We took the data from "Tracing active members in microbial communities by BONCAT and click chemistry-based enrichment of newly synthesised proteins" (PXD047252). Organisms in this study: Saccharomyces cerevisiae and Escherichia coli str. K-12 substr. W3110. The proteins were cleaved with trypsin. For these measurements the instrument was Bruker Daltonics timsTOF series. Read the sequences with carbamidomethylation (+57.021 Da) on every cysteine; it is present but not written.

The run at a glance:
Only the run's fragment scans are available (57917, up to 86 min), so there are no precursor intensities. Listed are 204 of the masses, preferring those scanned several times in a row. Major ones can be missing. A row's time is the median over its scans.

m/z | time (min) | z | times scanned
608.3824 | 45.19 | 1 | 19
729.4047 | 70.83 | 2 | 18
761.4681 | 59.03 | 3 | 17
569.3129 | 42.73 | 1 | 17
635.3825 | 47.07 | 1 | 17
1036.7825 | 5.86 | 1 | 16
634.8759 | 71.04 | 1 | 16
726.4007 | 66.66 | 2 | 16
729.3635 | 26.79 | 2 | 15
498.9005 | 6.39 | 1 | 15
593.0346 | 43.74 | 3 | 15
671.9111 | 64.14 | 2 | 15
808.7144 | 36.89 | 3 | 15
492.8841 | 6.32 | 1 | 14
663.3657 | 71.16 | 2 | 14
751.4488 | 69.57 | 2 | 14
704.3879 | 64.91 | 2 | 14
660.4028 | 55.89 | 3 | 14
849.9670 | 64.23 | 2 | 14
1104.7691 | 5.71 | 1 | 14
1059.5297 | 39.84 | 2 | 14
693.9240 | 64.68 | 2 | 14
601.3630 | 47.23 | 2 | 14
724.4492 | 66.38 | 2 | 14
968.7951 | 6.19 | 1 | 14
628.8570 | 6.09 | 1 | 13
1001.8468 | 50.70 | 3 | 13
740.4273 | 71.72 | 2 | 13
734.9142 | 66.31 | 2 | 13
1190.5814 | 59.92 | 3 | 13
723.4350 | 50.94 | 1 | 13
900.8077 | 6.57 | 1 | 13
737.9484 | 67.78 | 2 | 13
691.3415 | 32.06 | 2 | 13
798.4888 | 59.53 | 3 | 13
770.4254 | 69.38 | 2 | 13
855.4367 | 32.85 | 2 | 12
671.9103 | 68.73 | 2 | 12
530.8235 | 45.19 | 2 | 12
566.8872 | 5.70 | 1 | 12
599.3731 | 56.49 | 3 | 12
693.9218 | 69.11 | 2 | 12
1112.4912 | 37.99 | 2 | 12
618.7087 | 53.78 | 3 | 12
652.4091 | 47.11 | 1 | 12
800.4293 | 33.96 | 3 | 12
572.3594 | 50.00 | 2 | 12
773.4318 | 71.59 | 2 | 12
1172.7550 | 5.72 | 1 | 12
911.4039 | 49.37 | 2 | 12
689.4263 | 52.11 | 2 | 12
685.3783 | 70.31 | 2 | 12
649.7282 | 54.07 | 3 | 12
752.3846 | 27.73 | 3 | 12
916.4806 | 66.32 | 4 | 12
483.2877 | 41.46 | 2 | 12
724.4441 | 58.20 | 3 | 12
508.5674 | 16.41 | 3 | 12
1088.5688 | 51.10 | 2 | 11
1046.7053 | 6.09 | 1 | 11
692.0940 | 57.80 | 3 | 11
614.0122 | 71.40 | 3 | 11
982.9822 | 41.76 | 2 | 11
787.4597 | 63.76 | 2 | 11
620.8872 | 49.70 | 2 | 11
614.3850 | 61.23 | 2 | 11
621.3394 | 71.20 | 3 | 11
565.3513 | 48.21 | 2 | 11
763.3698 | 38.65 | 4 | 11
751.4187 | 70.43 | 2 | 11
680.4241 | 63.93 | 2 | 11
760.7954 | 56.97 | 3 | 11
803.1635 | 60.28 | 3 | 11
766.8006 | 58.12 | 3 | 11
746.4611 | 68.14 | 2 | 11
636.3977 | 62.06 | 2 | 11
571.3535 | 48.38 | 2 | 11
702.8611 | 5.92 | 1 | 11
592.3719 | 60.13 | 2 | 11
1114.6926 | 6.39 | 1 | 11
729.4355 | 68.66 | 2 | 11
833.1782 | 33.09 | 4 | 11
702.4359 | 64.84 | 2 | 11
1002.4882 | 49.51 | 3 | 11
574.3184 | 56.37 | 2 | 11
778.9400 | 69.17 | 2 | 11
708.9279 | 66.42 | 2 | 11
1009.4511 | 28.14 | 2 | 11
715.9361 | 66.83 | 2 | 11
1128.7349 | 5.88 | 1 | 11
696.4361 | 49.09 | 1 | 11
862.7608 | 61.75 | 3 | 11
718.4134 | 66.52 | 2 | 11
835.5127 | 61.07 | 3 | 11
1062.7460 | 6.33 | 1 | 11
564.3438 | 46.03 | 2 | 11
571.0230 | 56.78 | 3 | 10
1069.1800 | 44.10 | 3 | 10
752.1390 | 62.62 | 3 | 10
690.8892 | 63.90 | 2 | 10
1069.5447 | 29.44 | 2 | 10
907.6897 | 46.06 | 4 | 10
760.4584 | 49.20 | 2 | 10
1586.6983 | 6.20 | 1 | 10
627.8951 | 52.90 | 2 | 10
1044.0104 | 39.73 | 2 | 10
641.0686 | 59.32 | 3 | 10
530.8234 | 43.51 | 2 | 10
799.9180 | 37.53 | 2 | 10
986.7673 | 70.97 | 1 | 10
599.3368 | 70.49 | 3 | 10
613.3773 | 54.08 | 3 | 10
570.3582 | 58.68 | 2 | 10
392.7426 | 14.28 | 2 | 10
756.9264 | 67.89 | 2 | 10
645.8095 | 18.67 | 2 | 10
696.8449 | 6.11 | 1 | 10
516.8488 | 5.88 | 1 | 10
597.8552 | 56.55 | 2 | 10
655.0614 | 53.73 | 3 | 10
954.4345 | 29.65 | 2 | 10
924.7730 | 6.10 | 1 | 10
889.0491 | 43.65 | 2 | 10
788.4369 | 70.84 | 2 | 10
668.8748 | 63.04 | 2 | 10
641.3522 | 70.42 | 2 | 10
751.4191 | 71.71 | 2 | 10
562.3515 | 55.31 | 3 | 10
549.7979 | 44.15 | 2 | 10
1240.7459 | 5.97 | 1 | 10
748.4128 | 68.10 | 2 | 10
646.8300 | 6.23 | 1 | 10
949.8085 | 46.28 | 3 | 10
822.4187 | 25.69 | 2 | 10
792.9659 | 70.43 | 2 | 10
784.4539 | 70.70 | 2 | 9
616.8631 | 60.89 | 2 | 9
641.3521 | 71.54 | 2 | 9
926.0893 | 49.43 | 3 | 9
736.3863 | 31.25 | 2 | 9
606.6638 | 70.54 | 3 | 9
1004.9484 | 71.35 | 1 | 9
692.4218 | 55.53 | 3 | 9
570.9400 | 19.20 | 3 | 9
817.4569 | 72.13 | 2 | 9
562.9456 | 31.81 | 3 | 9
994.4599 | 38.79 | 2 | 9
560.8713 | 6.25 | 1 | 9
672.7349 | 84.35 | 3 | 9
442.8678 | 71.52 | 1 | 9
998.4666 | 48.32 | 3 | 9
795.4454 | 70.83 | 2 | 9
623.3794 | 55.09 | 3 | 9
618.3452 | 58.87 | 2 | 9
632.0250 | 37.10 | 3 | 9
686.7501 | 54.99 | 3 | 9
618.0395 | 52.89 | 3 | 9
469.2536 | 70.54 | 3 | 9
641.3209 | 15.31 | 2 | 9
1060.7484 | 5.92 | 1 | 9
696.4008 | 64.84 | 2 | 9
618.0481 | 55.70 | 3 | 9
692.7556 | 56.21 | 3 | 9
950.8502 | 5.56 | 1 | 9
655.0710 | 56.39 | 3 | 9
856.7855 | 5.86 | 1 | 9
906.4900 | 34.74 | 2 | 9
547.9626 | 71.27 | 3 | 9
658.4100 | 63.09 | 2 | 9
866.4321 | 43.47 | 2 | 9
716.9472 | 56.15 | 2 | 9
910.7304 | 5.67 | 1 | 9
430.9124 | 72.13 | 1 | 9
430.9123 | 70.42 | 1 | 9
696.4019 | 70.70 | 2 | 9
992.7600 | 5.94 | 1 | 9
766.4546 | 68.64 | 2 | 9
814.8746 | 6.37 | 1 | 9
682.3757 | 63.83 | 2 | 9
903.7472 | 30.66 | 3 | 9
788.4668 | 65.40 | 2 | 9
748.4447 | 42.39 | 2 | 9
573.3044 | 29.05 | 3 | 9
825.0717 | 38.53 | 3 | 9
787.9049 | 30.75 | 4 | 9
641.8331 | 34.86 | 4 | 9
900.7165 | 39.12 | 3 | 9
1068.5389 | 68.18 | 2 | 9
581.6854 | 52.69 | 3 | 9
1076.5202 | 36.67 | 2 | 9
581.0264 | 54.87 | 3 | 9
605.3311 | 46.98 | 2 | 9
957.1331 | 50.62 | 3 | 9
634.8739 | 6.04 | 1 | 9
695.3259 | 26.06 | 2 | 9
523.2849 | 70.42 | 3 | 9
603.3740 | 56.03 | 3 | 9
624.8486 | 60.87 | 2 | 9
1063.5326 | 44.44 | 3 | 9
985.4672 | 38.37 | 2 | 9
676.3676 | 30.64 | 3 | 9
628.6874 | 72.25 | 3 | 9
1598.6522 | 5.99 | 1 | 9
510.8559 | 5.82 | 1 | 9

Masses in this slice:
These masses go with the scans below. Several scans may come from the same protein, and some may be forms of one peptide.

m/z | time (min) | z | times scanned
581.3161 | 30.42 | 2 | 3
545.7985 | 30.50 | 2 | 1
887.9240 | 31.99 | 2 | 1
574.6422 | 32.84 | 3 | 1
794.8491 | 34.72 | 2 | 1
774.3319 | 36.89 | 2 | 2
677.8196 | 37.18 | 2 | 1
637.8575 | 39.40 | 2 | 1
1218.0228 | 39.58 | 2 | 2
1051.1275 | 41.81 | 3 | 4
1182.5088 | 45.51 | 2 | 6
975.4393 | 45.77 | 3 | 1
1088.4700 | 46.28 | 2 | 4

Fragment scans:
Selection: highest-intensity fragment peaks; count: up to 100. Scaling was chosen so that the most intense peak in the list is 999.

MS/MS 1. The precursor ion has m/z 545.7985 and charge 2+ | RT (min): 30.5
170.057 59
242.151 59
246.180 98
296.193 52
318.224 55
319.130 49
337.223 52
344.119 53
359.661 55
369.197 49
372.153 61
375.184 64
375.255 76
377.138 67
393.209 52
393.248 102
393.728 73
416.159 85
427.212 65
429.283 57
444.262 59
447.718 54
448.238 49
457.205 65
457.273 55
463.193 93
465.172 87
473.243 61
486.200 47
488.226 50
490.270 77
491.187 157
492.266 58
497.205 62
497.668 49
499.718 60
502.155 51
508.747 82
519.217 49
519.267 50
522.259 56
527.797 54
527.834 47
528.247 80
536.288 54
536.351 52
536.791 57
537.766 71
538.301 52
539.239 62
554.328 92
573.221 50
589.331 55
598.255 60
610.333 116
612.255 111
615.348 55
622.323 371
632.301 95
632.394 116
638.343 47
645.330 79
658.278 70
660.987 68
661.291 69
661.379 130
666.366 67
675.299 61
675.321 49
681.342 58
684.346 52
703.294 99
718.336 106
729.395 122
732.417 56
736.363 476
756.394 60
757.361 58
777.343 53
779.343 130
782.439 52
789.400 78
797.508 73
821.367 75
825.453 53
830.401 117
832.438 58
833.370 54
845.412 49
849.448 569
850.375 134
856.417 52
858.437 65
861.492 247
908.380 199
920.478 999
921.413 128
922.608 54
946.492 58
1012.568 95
Fragment annotation: y2 +VK = 246.180, y3 +F = 393.248, y5 +DN = 622.323, y6 +N = 736.363, y7 +L = 849.448, y8 +A = 920.478, b3 +GIA = 242.151, b8 = 845.412, y4-NH3 = 490.270, b4-H2O = 337.223, p-H2O^2 = 536.791, NDN internal = 344.119, LNDN internal = 457.205, NDNF internal = 491.187
Candidate: GIALNDNFVK [99%]
Source protein: Glyceraldehyde-3-phosphate dehydrogenase A (gapA, P0A9B4)

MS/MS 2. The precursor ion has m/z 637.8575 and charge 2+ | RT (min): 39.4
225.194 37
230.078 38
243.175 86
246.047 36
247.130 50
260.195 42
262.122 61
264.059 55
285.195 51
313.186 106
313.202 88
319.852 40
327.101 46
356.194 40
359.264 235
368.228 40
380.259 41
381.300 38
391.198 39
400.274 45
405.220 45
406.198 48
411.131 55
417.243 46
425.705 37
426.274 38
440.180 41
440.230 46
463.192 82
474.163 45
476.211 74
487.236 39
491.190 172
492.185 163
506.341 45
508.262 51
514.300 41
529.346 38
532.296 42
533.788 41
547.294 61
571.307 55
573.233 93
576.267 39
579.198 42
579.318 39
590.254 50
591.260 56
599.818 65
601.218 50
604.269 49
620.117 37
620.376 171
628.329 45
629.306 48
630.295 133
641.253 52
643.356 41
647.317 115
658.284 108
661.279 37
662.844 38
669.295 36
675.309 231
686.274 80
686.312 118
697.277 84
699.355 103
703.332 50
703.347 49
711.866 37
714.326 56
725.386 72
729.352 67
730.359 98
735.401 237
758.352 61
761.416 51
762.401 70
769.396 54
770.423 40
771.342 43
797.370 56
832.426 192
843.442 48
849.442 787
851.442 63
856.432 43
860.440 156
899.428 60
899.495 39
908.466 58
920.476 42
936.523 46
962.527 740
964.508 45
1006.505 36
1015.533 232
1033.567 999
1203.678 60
Fragment annotation: y2 +KL = 260.195, y3 +V = 359.264, y4 +F = 506.341, y5 +N = 620.376, y6 +D = 735.401, y7 +N = 849.442, y8 +L = 962.527, y9 +A = 1033.567, y11 +GI = 1203.678, b4 = 313.186, b5 +L = 426.274, b8 +NDN = 769.396, b10 +FV = 1015.533, y7-NH3 = 832.426, b9-NH3 = 899.428, ND internal = 230.078, DNFV internal = 476.211, NDNF internal = 491.190
Candidate: AGIALNDNFVKL [99%]
Source protein: Glyceraldehyde-3-phosphate dehydrogenase A (gapA, P0A9B4)

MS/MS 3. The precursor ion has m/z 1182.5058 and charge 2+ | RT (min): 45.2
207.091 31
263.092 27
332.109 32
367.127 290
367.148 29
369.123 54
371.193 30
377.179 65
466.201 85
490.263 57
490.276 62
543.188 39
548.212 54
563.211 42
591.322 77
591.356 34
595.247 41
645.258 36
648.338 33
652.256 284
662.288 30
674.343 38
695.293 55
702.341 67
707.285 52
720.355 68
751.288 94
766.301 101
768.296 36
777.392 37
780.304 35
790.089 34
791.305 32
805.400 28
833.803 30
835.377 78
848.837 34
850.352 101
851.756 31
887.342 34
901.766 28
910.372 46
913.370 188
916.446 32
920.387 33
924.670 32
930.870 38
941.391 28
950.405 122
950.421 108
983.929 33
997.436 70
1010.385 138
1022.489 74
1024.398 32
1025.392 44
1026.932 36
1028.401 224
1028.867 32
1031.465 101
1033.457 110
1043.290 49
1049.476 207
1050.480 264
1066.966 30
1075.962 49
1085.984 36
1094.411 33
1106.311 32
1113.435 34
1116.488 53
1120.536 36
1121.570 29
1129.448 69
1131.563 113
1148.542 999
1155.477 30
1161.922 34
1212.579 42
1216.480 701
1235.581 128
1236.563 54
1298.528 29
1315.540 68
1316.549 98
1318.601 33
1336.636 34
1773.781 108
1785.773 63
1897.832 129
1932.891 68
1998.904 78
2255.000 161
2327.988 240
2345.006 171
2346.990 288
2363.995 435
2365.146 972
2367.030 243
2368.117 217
Fragment annotation: y3 +CTS = 367.127, y4 +V = 466.201, y5 +E = 595.247, y6 +G = 652.256, y7 +N = 766.301, y8 +F = 913.370, y9 +D = 1028.401, y10 +T = 1129.448, y11 +S = 1216.480, y12 +V = 1315.540, b5 = 490.263, b6 +T = 591.322, b7 +E = 720.355, b8 +D = 835.377, b9 +D = 950.405, b10 +V = 1049.476, b11 +V = 1148.542, b12 +S = 1235.581, b13 +T = 1336.636, y9-H2O = 1010.385, y12-NH3 = 1298.528, b7-H2O = 702.341, b10-H2O = 1031.465, b13-H2O = 1318.601, b10+i = 1050.480, y12+i = 1316.549
Candidate: GVLGYTEDDVVSTDFNGEVCTS [99%]
Source protein: Glyceraldehyde-3-phosphate dehydrogenase A (gapA, P0A9B4)

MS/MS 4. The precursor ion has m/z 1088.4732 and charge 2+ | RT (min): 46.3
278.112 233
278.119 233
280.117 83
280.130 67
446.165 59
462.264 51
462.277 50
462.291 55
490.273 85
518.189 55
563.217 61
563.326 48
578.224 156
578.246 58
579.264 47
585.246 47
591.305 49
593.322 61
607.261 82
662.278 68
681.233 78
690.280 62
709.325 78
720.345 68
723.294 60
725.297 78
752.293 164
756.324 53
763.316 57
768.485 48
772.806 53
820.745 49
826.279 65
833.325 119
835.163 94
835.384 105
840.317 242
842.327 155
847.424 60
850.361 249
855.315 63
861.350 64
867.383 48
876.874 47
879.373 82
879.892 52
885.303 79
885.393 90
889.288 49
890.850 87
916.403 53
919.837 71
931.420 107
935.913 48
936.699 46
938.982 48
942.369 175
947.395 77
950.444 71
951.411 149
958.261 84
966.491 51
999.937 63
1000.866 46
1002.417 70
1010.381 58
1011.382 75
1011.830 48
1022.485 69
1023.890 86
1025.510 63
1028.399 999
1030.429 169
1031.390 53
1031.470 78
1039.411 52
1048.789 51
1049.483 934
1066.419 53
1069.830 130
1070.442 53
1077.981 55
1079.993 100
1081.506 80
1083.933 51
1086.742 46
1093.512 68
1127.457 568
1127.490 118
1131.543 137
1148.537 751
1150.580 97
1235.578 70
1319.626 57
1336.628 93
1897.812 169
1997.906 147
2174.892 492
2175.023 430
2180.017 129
Compared with scan 3, this peptide measures about 188.07 Da lighter. Recurring here: scan 3's b5, b7, b8, b10, b11, b12 and b13. Moved by the same mass: that scan's y7 to 578.224 (y5 here), y8 to 725.297 (y6 here), y9 to 840.317 (y7 here), y11 to 1028.399 (y9 here), y12 to 1127.457 (y10 here).
Fragment annotation: y2 +VC = 278.119, y5 +NGE = 578.224, y6 +F = 725.297, y7 +D = 840.317, y9 +ST = 1028.399, y10 +V = 1127.457, b5 = 490.273, b6 +T = 591.305, b7 +E = 720.345, b8 +D = 835.384, b10 +DV = 1049.483, b11 +V = 1148.537, b12 +S = 1235.578, b13 +T = 1336.628, b19 = 1997.906, y4-H2O = 446.165, y9-H2O = 1010.381, y9-NH3 = 1011.382, b10-H2O = 1031.470
Candidate: GVLGYTEDDVVSTDFNGEVC [99%]
Source protein: Glyceraldehyde-3-phosphate dehydrogenase A (gapA, P0A9B4)

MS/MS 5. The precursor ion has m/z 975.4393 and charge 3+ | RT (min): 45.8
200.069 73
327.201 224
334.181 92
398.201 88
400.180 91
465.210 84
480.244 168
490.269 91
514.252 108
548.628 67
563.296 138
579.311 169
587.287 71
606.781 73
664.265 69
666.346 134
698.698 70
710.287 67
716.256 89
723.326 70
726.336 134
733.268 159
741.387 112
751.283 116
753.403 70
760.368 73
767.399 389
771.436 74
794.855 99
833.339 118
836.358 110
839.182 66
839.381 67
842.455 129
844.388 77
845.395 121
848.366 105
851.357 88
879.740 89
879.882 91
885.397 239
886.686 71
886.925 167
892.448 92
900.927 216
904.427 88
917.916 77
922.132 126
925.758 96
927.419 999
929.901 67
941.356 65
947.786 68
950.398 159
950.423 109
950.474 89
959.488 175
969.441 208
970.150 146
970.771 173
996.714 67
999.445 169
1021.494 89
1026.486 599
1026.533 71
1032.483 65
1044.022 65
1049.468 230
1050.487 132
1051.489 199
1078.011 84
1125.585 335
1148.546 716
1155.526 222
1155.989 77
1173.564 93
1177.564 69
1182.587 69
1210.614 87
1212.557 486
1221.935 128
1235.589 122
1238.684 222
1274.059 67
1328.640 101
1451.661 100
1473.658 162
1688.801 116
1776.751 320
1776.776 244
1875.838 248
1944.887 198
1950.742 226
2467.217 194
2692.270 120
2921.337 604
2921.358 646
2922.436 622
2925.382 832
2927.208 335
Relative to scan 3, the neutral mass is about 560.30 Da heavier. The peaks in common include scan 3's b5, b9, b10, b11 and b12. Shifted by that mass: that scan's y3 to 927.419 (y8 here), y4 to 1026.486 (y9 here), y5 to 1155.526 (y10 here), y6 to 1212.557 (y11 here), y8 to 1473.658 (y13 here).
Fragment annotation: y4 = 480.244, y5 +V = 579.311, y6 +S = 666.346, y7 +T = 767.399, y8 +C = 927.419, y9 +V = 1026.486, y10 +E = 1155.526, y11 +G = 1212.557, y11^2 = 606.781, y13 +FN = 1473.658, y14^2 +D = 794.855, y16 +ST = 1776.776, y17 +V = 1875.838, b4 = 327.201, b5 +Y = 490.269, b9 = 950.398, b10 +V = 1049.468, b11 +V = 1148.546, b12 +S = 1235.589, b14 +TD = 1451.661, y15-H2O^2 = 836.358, y16-H2O^2 = 879.882, y17-NH3^2 = 929.901, p-H2O^3 = 969.441, NGEV internal = 400.180
Candidate: GVLGYTEDDVVSTDFNGEVCTSVFDAK [99%]
Source protein: Glyceraldehyde-3-phosphate dehydrogenase A (gapA, P0A9B4)

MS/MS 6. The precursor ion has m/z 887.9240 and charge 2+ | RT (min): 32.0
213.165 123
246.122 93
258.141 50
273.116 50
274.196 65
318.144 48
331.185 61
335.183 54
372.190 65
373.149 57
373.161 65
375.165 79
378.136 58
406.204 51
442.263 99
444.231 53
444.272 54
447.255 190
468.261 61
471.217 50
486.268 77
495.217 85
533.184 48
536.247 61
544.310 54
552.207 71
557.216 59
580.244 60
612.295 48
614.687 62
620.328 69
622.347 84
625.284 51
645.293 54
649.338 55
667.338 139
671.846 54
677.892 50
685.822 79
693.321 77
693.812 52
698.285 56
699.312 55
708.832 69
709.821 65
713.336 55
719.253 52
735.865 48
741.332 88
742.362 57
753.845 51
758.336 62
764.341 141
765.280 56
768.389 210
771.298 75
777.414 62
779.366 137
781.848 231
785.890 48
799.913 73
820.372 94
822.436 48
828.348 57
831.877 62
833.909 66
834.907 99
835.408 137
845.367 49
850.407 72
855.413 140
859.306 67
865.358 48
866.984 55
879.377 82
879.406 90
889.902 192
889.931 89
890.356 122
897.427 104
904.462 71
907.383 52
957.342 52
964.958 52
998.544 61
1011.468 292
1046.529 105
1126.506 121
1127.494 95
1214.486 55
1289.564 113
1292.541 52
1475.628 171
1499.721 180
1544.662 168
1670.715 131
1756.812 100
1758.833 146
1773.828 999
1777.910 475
Fragment annotation: y4 = 447.255, y6 +GY = 667.338, y7 +T = 768.389, y8 +E = 897.427, y9 +N = 1011.468, y10 +D = 1126.506, y11 +Y = 1289.564, y11^2 = 645.293, y12 +W = 1475.628, y13^2 +S = 781.848, b4 = 486.268, b5 +Y = 649.338, y13-H2O = 1544.662, b4-H2O = 468.261, b14-H2O^2 = 820.372, p-NH3^2 = 879.406, VSWY internal = 536.247, SWYD internal = 552.207
Candidate: LVSWYDNETGYSNKV [90%]
Source protein: Glyceraldehyde-3-phosphate dehydrogenase A (gapA, P0A9B4)

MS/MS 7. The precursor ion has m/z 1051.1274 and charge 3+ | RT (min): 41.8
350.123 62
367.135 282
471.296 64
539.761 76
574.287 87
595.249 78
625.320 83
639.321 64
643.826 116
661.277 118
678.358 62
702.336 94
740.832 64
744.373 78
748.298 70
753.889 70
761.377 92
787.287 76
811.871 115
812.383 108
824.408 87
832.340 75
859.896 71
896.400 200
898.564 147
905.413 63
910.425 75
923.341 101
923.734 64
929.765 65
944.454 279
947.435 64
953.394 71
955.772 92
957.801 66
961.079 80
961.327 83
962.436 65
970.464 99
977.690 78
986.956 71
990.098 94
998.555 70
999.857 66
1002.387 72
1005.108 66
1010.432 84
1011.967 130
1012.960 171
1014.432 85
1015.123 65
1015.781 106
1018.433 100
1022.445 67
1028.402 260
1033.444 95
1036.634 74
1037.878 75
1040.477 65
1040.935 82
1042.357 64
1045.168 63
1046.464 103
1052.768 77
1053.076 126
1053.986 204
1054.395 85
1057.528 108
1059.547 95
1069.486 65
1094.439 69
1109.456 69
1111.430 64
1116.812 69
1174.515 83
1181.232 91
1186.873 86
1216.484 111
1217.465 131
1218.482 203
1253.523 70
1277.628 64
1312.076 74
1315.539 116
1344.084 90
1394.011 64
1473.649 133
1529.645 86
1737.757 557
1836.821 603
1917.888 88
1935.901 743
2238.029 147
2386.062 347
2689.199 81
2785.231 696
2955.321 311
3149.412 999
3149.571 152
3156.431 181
Against scan 3, the neutral mass is about 787.36 Da heavier. The peaks in common include scan 3's y3, y5, y9, y11 and y12. Moved by the same mass: that scan's b5 to 1277.628 (b13 here), b9 to 1737.757 (b17 here), b10 to 1836.821 (b18 here), b11 to 1935.901 (b19 here).
Fragment annotation: y3 +CTS = 367.135, y5 +EV = 595.249, y9 = 1028.402, y11 +ST = 1216.484, y12 +V = 1315.539, y14 +DV = 1529.645, y24^2 = 1312.076, b10 = 944.454, b11 +L = 1057.528, b13 +GY = 1277.628, b13^2 = 639.321, b16^2 +TED = 811.871, b17 +D = 1737.757, b18 +V = 1836.821, b19 +V = 1935.901, b20^2 +S = 1011.967, b23 +TDF = 2386.062, b27 = 2785.231, y7-H2O = 748.298, y10-H2O = 1111.430, b19-H2O = 1917.888, b21-NH3^2 = 1053.986
Candidate: AAAEGEMKGVLGYTEDDVVSTDFNGEVCTS [90%]
Source protein: Glyceraldehyde-3-phosphate dehydrogenase A (gapA, P0A9B4)

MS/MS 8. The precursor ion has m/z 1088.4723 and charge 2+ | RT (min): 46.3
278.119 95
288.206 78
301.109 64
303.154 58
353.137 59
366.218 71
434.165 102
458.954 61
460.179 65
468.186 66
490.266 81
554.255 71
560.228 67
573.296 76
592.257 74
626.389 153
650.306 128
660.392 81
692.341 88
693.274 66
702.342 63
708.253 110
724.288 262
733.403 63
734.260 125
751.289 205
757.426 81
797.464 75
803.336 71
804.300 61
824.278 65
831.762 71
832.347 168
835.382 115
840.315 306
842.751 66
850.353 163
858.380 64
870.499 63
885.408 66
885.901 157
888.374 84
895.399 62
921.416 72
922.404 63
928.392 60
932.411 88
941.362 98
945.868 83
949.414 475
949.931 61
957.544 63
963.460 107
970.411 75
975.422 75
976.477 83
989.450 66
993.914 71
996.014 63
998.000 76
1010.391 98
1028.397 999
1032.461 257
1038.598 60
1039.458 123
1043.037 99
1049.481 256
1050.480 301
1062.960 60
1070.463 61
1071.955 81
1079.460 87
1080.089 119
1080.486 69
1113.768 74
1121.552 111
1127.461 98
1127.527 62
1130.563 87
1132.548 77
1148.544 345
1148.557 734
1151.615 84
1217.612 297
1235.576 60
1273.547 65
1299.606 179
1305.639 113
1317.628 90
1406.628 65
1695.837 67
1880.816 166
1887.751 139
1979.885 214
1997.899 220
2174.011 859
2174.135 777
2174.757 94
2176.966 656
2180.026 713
The same precursor as scan 4 and at about the same time. Recurring here: scan 4's b10, b11, b12, b19, y2, y7, y9 and y10.
Fragment annotation: y2 +VC = 278.119, y7 = 840.315, y8 +T = 941.362, y9 +S = 1028.397, y10 +V = 1127.461, b5 = 490.266, b8 +TED = 835.382, b10 +DV = 1049.481, b11 +V = 1148.544, b12 +S = 1235.576, b19 = 1997.899, y6-NH3 = 708.253, y9-H2O = 1010.391, b6-H2O = 573.296, b7-H2O = 702.342, b9-H2O = 932.411, b18-H2O = 1880.816, b19-H2O = 1979.885, p-H2O^2 = 1079.460, DFNG internal = 434.165, b10+i = 1050.480
Candidate: GVLGYTEDDVVSTDFNGEVC [90%]
Source protein: Glyceraldehyde-3-phosphate dehydrogenase A (gapA, P0A9B4)

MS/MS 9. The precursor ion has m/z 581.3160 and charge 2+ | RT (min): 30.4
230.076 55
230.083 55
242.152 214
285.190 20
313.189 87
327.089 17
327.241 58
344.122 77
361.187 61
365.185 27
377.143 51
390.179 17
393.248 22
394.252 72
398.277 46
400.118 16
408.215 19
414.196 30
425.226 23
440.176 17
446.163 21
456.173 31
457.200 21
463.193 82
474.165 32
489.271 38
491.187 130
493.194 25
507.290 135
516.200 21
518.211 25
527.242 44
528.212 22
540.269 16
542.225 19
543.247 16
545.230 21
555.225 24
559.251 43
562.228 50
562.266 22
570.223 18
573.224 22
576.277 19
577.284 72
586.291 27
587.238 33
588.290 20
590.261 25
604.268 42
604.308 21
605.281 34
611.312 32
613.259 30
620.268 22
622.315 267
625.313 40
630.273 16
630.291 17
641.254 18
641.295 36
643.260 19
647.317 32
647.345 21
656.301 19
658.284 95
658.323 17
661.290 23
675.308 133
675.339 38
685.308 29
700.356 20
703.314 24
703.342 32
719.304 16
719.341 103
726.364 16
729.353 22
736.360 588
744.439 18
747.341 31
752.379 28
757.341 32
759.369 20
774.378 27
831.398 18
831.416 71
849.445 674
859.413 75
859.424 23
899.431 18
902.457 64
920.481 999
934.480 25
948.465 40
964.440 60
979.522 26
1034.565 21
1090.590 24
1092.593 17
Compared with scan 1, the neutral mass is about 71.04 Da heavier. Recurring here: that scan's y3, y5, y6, y7 and y8. Shifted by that mass: that scan's b3 to 313.189 (b4 here).
Fragment annotation: y3 +FVK = 393.248, y4 +N = 507.290, y5 +D = 622.315, y6 +N = 736.360, y7 +L = 849.445, y7^2 = 425.226, y8 +A = 920.481, y10 +GI = 1090.590, b3 +AGI = 242.152, b4 +A = 313.189, y5-H2O = 604.308, y6-NH3 = 719.341, b9-NH3 = 899.431, a4 = 285.190, ND internal = 230.076, NFV internal = 361.187, DNF internal = 377.143, ALND internal = 414.196, LNDN internal = 457.200, NDNF internal = 491.187
Candidate: AGIALNDNFVK [99%]
Source protein: Glyceraldehyde-3-phosphate dehydrogenase A (gapA, P0A9B4)

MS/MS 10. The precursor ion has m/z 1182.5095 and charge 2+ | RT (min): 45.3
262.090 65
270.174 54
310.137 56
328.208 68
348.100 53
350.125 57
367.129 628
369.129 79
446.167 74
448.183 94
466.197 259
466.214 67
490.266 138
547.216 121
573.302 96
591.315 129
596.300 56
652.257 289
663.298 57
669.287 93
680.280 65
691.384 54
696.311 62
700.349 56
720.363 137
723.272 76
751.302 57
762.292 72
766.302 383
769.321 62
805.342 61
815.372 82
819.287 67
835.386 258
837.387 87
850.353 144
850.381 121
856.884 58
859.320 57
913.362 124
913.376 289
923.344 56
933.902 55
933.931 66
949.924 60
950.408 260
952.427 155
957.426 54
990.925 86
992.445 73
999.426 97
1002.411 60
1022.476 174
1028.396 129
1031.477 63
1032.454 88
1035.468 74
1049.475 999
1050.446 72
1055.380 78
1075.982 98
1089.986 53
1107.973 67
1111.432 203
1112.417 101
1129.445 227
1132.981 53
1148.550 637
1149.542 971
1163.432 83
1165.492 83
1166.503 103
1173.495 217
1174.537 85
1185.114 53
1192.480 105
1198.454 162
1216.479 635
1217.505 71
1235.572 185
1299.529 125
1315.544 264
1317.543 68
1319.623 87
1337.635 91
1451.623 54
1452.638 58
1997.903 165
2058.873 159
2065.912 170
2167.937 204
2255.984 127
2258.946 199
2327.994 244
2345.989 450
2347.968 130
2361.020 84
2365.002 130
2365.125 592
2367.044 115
The same precursor as scan 3 and at about the same time. Shared peaks include that scan's y4, y6, y7, y8, y9, y10, y11 and y12.
Fragment annotation: y3 +CTS = 367.129, y4 +V = 466.197, y6 +GE = 652.257, y7 +N = 766.302, y8 +F = 913.376, y9 +D = 1028.396, y10 +T = 1129.445, y11 +S = 1216.479, y12 +V = 1315.544, b5 = 490.266, b6 +T = 591.315, b7 +E = 720.363, b8 +D = 835.386, b9 +D = 950.408, b10 +V = 1049.475, b11 +V = 1148.550, b12 +S = 1235.572, b19 = 1997.903, b21 +CT = 2258.946, y4-H2O = 448.183, y10-H2O = 1111.432, y10-NH3 = 1112.417, y11-H2O = 1198.454, b6-H2O = 573.302, b10-H2O = 1031.477, p-H2O^2 = 1173.495, GEVC internal = 446.167
Candidate: GVLGYTEDDVVSTDFNGEVCTS [99%]
Source protein: Glyceraldehyde-3-phosphate dehydrogenase A (gapA, P0A9B4)

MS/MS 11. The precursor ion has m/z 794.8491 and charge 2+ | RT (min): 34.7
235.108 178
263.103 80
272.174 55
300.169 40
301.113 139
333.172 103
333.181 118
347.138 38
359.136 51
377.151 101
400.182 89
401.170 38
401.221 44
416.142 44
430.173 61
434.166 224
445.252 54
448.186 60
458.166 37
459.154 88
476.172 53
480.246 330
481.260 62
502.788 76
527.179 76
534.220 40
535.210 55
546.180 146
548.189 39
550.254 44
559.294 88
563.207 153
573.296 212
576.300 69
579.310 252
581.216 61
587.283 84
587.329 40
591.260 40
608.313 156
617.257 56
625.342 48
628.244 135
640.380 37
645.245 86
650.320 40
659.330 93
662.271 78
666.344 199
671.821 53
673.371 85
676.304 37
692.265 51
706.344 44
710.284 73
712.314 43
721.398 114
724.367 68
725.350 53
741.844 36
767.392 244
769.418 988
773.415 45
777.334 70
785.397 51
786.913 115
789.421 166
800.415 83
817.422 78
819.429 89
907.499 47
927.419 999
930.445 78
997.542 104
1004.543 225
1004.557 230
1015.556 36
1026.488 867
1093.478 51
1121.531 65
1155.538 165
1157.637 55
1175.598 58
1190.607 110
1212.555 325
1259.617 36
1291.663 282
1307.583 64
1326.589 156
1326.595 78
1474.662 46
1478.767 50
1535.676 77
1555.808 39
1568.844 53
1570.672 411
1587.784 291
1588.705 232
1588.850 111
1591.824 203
Relative to scan 5, the neutral mass is about 1335.61 Da lighter. Recurring here: scan 5's y4, y5, y6, y7, y8, y9, y10 and y11.
Fragment annotation: y3 +DAK = 333.181, y4 +F = 480.246, y5 +V = 579.310, y6 +S = 666.344, y7 +T = 767.392, y8 +C = 927.419, y9 +V = 1026.488, y10 +E = 1155.538, y11 +G = 1212.555, y12 +N = 1326.595, b2 +DF = 263.103, b3 +N = 377.151, b4 +G = 434.166, b5 +E = 563.207, b6 +V = 662.271, b3-H2O = 359.136, b5-NH3 = 546.180, b6-NH3 = 645.245, a2 = 235.108, a5 = 535.210, NGE internal = 301.113, NGEV internal = 400.182, VCTS internal = 448.186
Candidate: DFNGEVCTSVFDAK [99%]
Source protein: Glyceraldehyde-3-phosphate dehydrogenase A (gapA, P0A9B4)

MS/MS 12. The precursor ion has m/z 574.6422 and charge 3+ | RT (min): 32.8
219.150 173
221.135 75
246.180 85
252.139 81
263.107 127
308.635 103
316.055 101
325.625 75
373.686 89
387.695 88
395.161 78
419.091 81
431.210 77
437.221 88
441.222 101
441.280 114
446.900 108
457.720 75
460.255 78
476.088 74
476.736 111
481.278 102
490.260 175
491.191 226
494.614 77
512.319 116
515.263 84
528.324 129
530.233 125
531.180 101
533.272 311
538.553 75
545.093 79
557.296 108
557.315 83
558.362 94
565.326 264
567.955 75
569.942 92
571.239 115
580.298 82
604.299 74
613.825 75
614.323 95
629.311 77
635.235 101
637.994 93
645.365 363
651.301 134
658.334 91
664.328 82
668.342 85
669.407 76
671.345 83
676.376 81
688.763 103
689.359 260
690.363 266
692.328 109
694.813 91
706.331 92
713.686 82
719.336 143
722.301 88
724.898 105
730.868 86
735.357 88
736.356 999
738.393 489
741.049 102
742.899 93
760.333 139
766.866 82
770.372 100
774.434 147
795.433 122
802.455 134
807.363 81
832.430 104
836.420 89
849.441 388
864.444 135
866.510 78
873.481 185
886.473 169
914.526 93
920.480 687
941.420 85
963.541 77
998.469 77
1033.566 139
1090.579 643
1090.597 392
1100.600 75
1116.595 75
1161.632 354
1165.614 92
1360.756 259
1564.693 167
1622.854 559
Compared with scan 9, this peptide measures about 560.29 Da heavier. Recurring here: scan 9's y6, y7, y8 and y10. Shifted by that mass: scan 9's b3 to 802.455 (b8 here), b4 to 873.481 (b9 here).
Fragment annotation: y2 +VK = 246.180, y6 = 736.356, y7 +L = 849.441, y8 +A = 920.480, y9 +I = 1033.566, y10 +G = 1090.597, y11 +A = 1161.632, y12^2 +K = 645.365, y13 +A = 1360.756, y14^2 +D = 738.393, y15 +F = 1622.854, b7 = 689.359, b8 +I = 802.455, b9 +A = 873.481, b11 +LN = 1100.600, y4-NH3 = 490.260, y5-H2O = 604.299, y6-NH3 = 719.336, y7-NH3 = 832.430, b6-H2O = 614.323, b7-H2O = 671.345, a2 = 219.150, NDNF internal = 491.191
Candidate: VFDAKAGIALNDNFVK [99%]
Source protein: Glyceraldehyde-3-phosphate dehydrogenase A (gapA, P0A9B4)

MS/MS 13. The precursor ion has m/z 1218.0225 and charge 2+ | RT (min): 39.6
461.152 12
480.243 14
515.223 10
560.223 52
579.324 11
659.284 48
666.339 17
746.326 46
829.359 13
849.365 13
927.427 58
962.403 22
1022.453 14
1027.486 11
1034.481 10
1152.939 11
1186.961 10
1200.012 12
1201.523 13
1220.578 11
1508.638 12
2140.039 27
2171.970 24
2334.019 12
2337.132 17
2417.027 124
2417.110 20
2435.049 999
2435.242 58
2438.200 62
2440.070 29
Relative to scan 5, the neutral mass is about 489.27 Da lighter. Recurring here: scan 5's y4, y5, y6 and y8. Moved by the same mass: that scan's b11 to 659.284 (b6 here), b12 to 746.326 (b7 here), b14 to 962.403 (b9 here).
Fragment annotation: y4 = 480.243, y5 +V = 579.324, y6 +S = 666.339, y8 +CT = 927.427, y21 = 2334.019, b4 = 461.152, b5 +V = 560.223, b6 +V = 659.284, b7 +S = 746.326, b9 +TD = 962.403, b14 = 1508.638, b8-H2O = 829.359, p = 2435.049
Candidate: TEDDVVSTDFNGEVCTSVFDAK [90%]
Source protein: Glyceraldehyde-3-phosphate dehydrogenase A (gapA, P0A9B4)

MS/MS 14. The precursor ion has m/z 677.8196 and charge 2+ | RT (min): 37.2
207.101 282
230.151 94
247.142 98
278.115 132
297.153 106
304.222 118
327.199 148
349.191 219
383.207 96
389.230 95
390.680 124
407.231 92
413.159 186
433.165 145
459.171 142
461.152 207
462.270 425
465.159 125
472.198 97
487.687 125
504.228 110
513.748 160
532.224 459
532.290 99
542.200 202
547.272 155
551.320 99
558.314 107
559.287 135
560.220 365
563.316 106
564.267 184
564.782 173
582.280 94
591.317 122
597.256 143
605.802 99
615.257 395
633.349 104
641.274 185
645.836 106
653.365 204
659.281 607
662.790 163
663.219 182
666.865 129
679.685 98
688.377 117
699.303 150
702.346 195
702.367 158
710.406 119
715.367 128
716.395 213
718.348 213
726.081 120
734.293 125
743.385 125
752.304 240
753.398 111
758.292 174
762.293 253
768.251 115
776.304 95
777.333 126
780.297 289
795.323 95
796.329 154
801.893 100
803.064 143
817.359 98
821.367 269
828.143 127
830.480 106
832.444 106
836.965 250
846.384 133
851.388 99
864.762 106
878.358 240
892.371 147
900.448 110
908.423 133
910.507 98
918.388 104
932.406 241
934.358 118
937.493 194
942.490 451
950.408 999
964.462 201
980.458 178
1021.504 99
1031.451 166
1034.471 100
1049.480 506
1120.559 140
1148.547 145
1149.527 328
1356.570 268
Against scan 4, the neutral mass is about 821.31 Da lighter. Recurring here: that scan's b6, b10 and b11.
Fragment annotation: y2 +ST = 207.101, b4 = 327.199, b6 +YT = 591.317, b9 +EDD = 950.408, b10 +V = 1049.480, b11 +V = 1148.547, b7-H2O = 702.346, b8-H2O = 817.359, b9-H2O = 932.406, b10-H2O = 1031.451, a6 = 563.316, a11 = 1120.559
Candidate: GVLGYTEDDVVST [70%]; another sequence or form [30%]
Source protein: Glyceraldehyde-3-phosphate dehydrogenase A (gapA, P0A9B4), if the peptide is right

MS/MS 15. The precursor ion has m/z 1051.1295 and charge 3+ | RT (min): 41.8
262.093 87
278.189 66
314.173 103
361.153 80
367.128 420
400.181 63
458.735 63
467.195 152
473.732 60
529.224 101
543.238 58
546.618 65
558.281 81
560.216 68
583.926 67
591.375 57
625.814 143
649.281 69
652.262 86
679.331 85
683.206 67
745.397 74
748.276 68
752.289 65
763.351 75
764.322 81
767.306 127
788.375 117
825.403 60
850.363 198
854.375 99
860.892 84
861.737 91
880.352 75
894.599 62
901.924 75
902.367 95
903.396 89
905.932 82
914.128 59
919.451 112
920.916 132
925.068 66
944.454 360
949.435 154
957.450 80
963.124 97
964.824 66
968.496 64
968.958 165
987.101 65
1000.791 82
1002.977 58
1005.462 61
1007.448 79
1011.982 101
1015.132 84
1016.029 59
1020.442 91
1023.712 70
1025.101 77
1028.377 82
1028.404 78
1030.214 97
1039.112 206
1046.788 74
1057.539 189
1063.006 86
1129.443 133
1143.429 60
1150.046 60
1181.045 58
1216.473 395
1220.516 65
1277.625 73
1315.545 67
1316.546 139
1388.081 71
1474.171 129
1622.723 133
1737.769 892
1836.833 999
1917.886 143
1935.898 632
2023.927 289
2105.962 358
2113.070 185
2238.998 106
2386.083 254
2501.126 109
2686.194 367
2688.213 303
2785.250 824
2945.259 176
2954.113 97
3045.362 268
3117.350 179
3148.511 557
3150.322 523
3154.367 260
Same precursor as scan 7 and at about the same time. The peaks in common include that scan's b19, b20^2, b23, b27, y3, y9, y11 and y12.
Fragment annotation: y3 +CTS = 367.128, y6 +GEV = 652.262, y9 +DFN = 1028.404, y10 +T = 1129.443, y11 +S = 1216.473, y12 +V = 1315.545, b5 = 400.181, b6 +E = 529.224, b8 +MK = 788.375, b10 +GV = 944.454, b11 +L = 1057.539, b13 +GY = 1277.625, b16 +TED = 1622.723, b17 +D = 1737.769, b18 +V = 1836.833, b19 +V = 1935.898, b20^2 +S = 1011.982, b22 +TD = 2238.998, b23 +F = 2386.083, b26 +NGE = 2686.194, b27 +V = 2785.250, b28 +C = 2945.259, b19-H2O = 1917.886, b20-H2O^2 = 1002.977, b21-H2O = 2105.962, DVV internal = 314.173, VCT internal = 361.153
Candidate: AAAEGEMKGVLGYTEDDVVSTDFNGEVCTS [99%]
Source protein: Glyceraldehyde-3-phosphate dehydrogenase A (gapA, P0A9B4)

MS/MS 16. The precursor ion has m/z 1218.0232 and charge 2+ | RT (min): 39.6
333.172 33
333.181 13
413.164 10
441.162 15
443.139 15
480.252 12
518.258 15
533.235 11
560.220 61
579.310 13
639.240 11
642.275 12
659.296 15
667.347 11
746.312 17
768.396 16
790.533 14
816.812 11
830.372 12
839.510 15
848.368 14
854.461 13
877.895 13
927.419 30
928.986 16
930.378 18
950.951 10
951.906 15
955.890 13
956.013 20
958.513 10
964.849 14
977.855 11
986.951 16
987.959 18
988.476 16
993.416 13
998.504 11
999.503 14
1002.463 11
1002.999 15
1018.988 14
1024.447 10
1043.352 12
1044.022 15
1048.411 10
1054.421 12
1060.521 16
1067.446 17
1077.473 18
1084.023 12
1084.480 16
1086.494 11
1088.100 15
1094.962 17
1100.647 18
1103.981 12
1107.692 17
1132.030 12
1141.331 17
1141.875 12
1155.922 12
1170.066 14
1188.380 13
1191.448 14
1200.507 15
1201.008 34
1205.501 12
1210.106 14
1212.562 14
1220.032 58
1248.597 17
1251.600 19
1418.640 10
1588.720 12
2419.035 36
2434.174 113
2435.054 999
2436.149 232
The same precursor as scan 13 and at about the same time. The peaks in common include that scan's b5, b6, b7, y4, y5 and y8.
Fragment annotation: y3 +DAK = 333.181, y4 +F = 480.252, y5 +V = 579.310, y8 +CTS = 927.419, y11 +GEV = 1212.562, y14 +DFN = 1588.720, y18^2 = 987.959, b5 = 560.220, b6 +V = 659.296, b7 +S = 746.312, b4-H2O = 443.139, b11-H2O = 1205.501, p = 2435.054
Candidate: TEDDVVSTDFNGEVCTSVFDAK [90%]
Source protein: Glyceraldehyde-3-phosphate dehydrogenase A (gapA, P0A9B4)

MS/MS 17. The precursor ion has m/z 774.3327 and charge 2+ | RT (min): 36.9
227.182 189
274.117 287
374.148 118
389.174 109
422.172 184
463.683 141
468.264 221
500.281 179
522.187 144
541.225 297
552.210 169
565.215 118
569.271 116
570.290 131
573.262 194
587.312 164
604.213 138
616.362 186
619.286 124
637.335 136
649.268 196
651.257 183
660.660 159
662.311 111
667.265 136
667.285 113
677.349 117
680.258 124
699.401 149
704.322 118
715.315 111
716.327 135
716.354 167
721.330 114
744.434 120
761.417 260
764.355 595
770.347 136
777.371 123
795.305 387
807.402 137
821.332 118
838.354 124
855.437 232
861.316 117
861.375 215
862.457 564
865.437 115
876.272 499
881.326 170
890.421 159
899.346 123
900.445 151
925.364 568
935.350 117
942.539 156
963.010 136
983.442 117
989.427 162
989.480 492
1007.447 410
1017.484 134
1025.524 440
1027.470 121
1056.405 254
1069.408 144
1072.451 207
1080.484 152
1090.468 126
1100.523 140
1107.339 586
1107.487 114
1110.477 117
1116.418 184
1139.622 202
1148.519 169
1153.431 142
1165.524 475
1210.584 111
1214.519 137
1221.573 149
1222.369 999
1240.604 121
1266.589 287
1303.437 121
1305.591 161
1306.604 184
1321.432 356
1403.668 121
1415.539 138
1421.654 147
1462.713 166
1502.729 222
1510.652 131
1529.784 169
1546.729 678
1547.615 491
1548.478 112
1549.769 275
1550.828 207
Fragment annotation: y5 = 541.225, y8 +DNE = 899.346, b6 = 764.355, b8 +NE = 1007.447, b10 +TG = 1165.524, y4-H2O = 422.172, y8-H2O = 881.326, b4-H2O = 468.264, b7-NH3 = 861.375, b8-H2O = 989.427, b9-H2O = 1090.468
Candidate: LVSWYDNETGYSN [60%]; another sequence or form [40%]
Source protein: Glyceraldehyde-3-phosphate dehydrogenase A (gapA, P0A9B4), if the peptide is right

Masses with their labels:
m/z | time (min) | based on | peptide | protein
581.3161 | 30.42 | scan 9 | AGIALNDNFVK | gapA
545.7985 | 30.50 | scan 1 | GIALNDNFVK | gapA
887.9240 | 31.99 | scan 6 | LVSWYDNETGYSNKV | gapA
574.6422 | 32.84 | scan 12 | VFDAKAGIALNDNFVK | gapA
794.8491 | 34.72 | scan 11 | DFNGEVCTSVFDAK | gapA
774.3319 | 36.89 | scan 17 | LVSWYDNETGYSN (uncertain) | gapA, if the peptide is right
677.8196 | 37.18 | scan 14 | GVLGYTEDDVVST (uncertain) | gapA, if the peptide is right
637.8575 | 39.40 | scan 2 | AGIALNDNFVKL | gapA
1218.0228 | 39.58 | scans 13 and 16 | TEDDVVSTDFNGEVCTSVFDAK | gapA
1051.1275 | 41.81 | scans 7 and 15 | AAAEGEMKGVLGYTEDDVVSTDFNGEVCTS | gapA
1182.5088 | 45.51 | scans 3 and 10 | GVLGYTEDDVVSTDFNGEVCTS | gapA
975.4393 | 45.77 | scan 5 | GVLGYTEDDVVSTDFNGEVCTSVFDAK | gapA
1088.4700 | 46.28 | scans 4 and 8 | GVLGYTEDDVVSTDFNGEVC | gapA

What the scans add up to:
- Scans 1, 2, 3, 4, 5, 6, 7, 8, 9, 10, 11, 12, 13, 15 and 16: 11 peptides of Glyceraldehyde-3-phosphate dehydrogenase A (gapA, P0A9B4). These scans cover residues 262-322 of its 331 residues. Scans 14 and 17 may belong here too.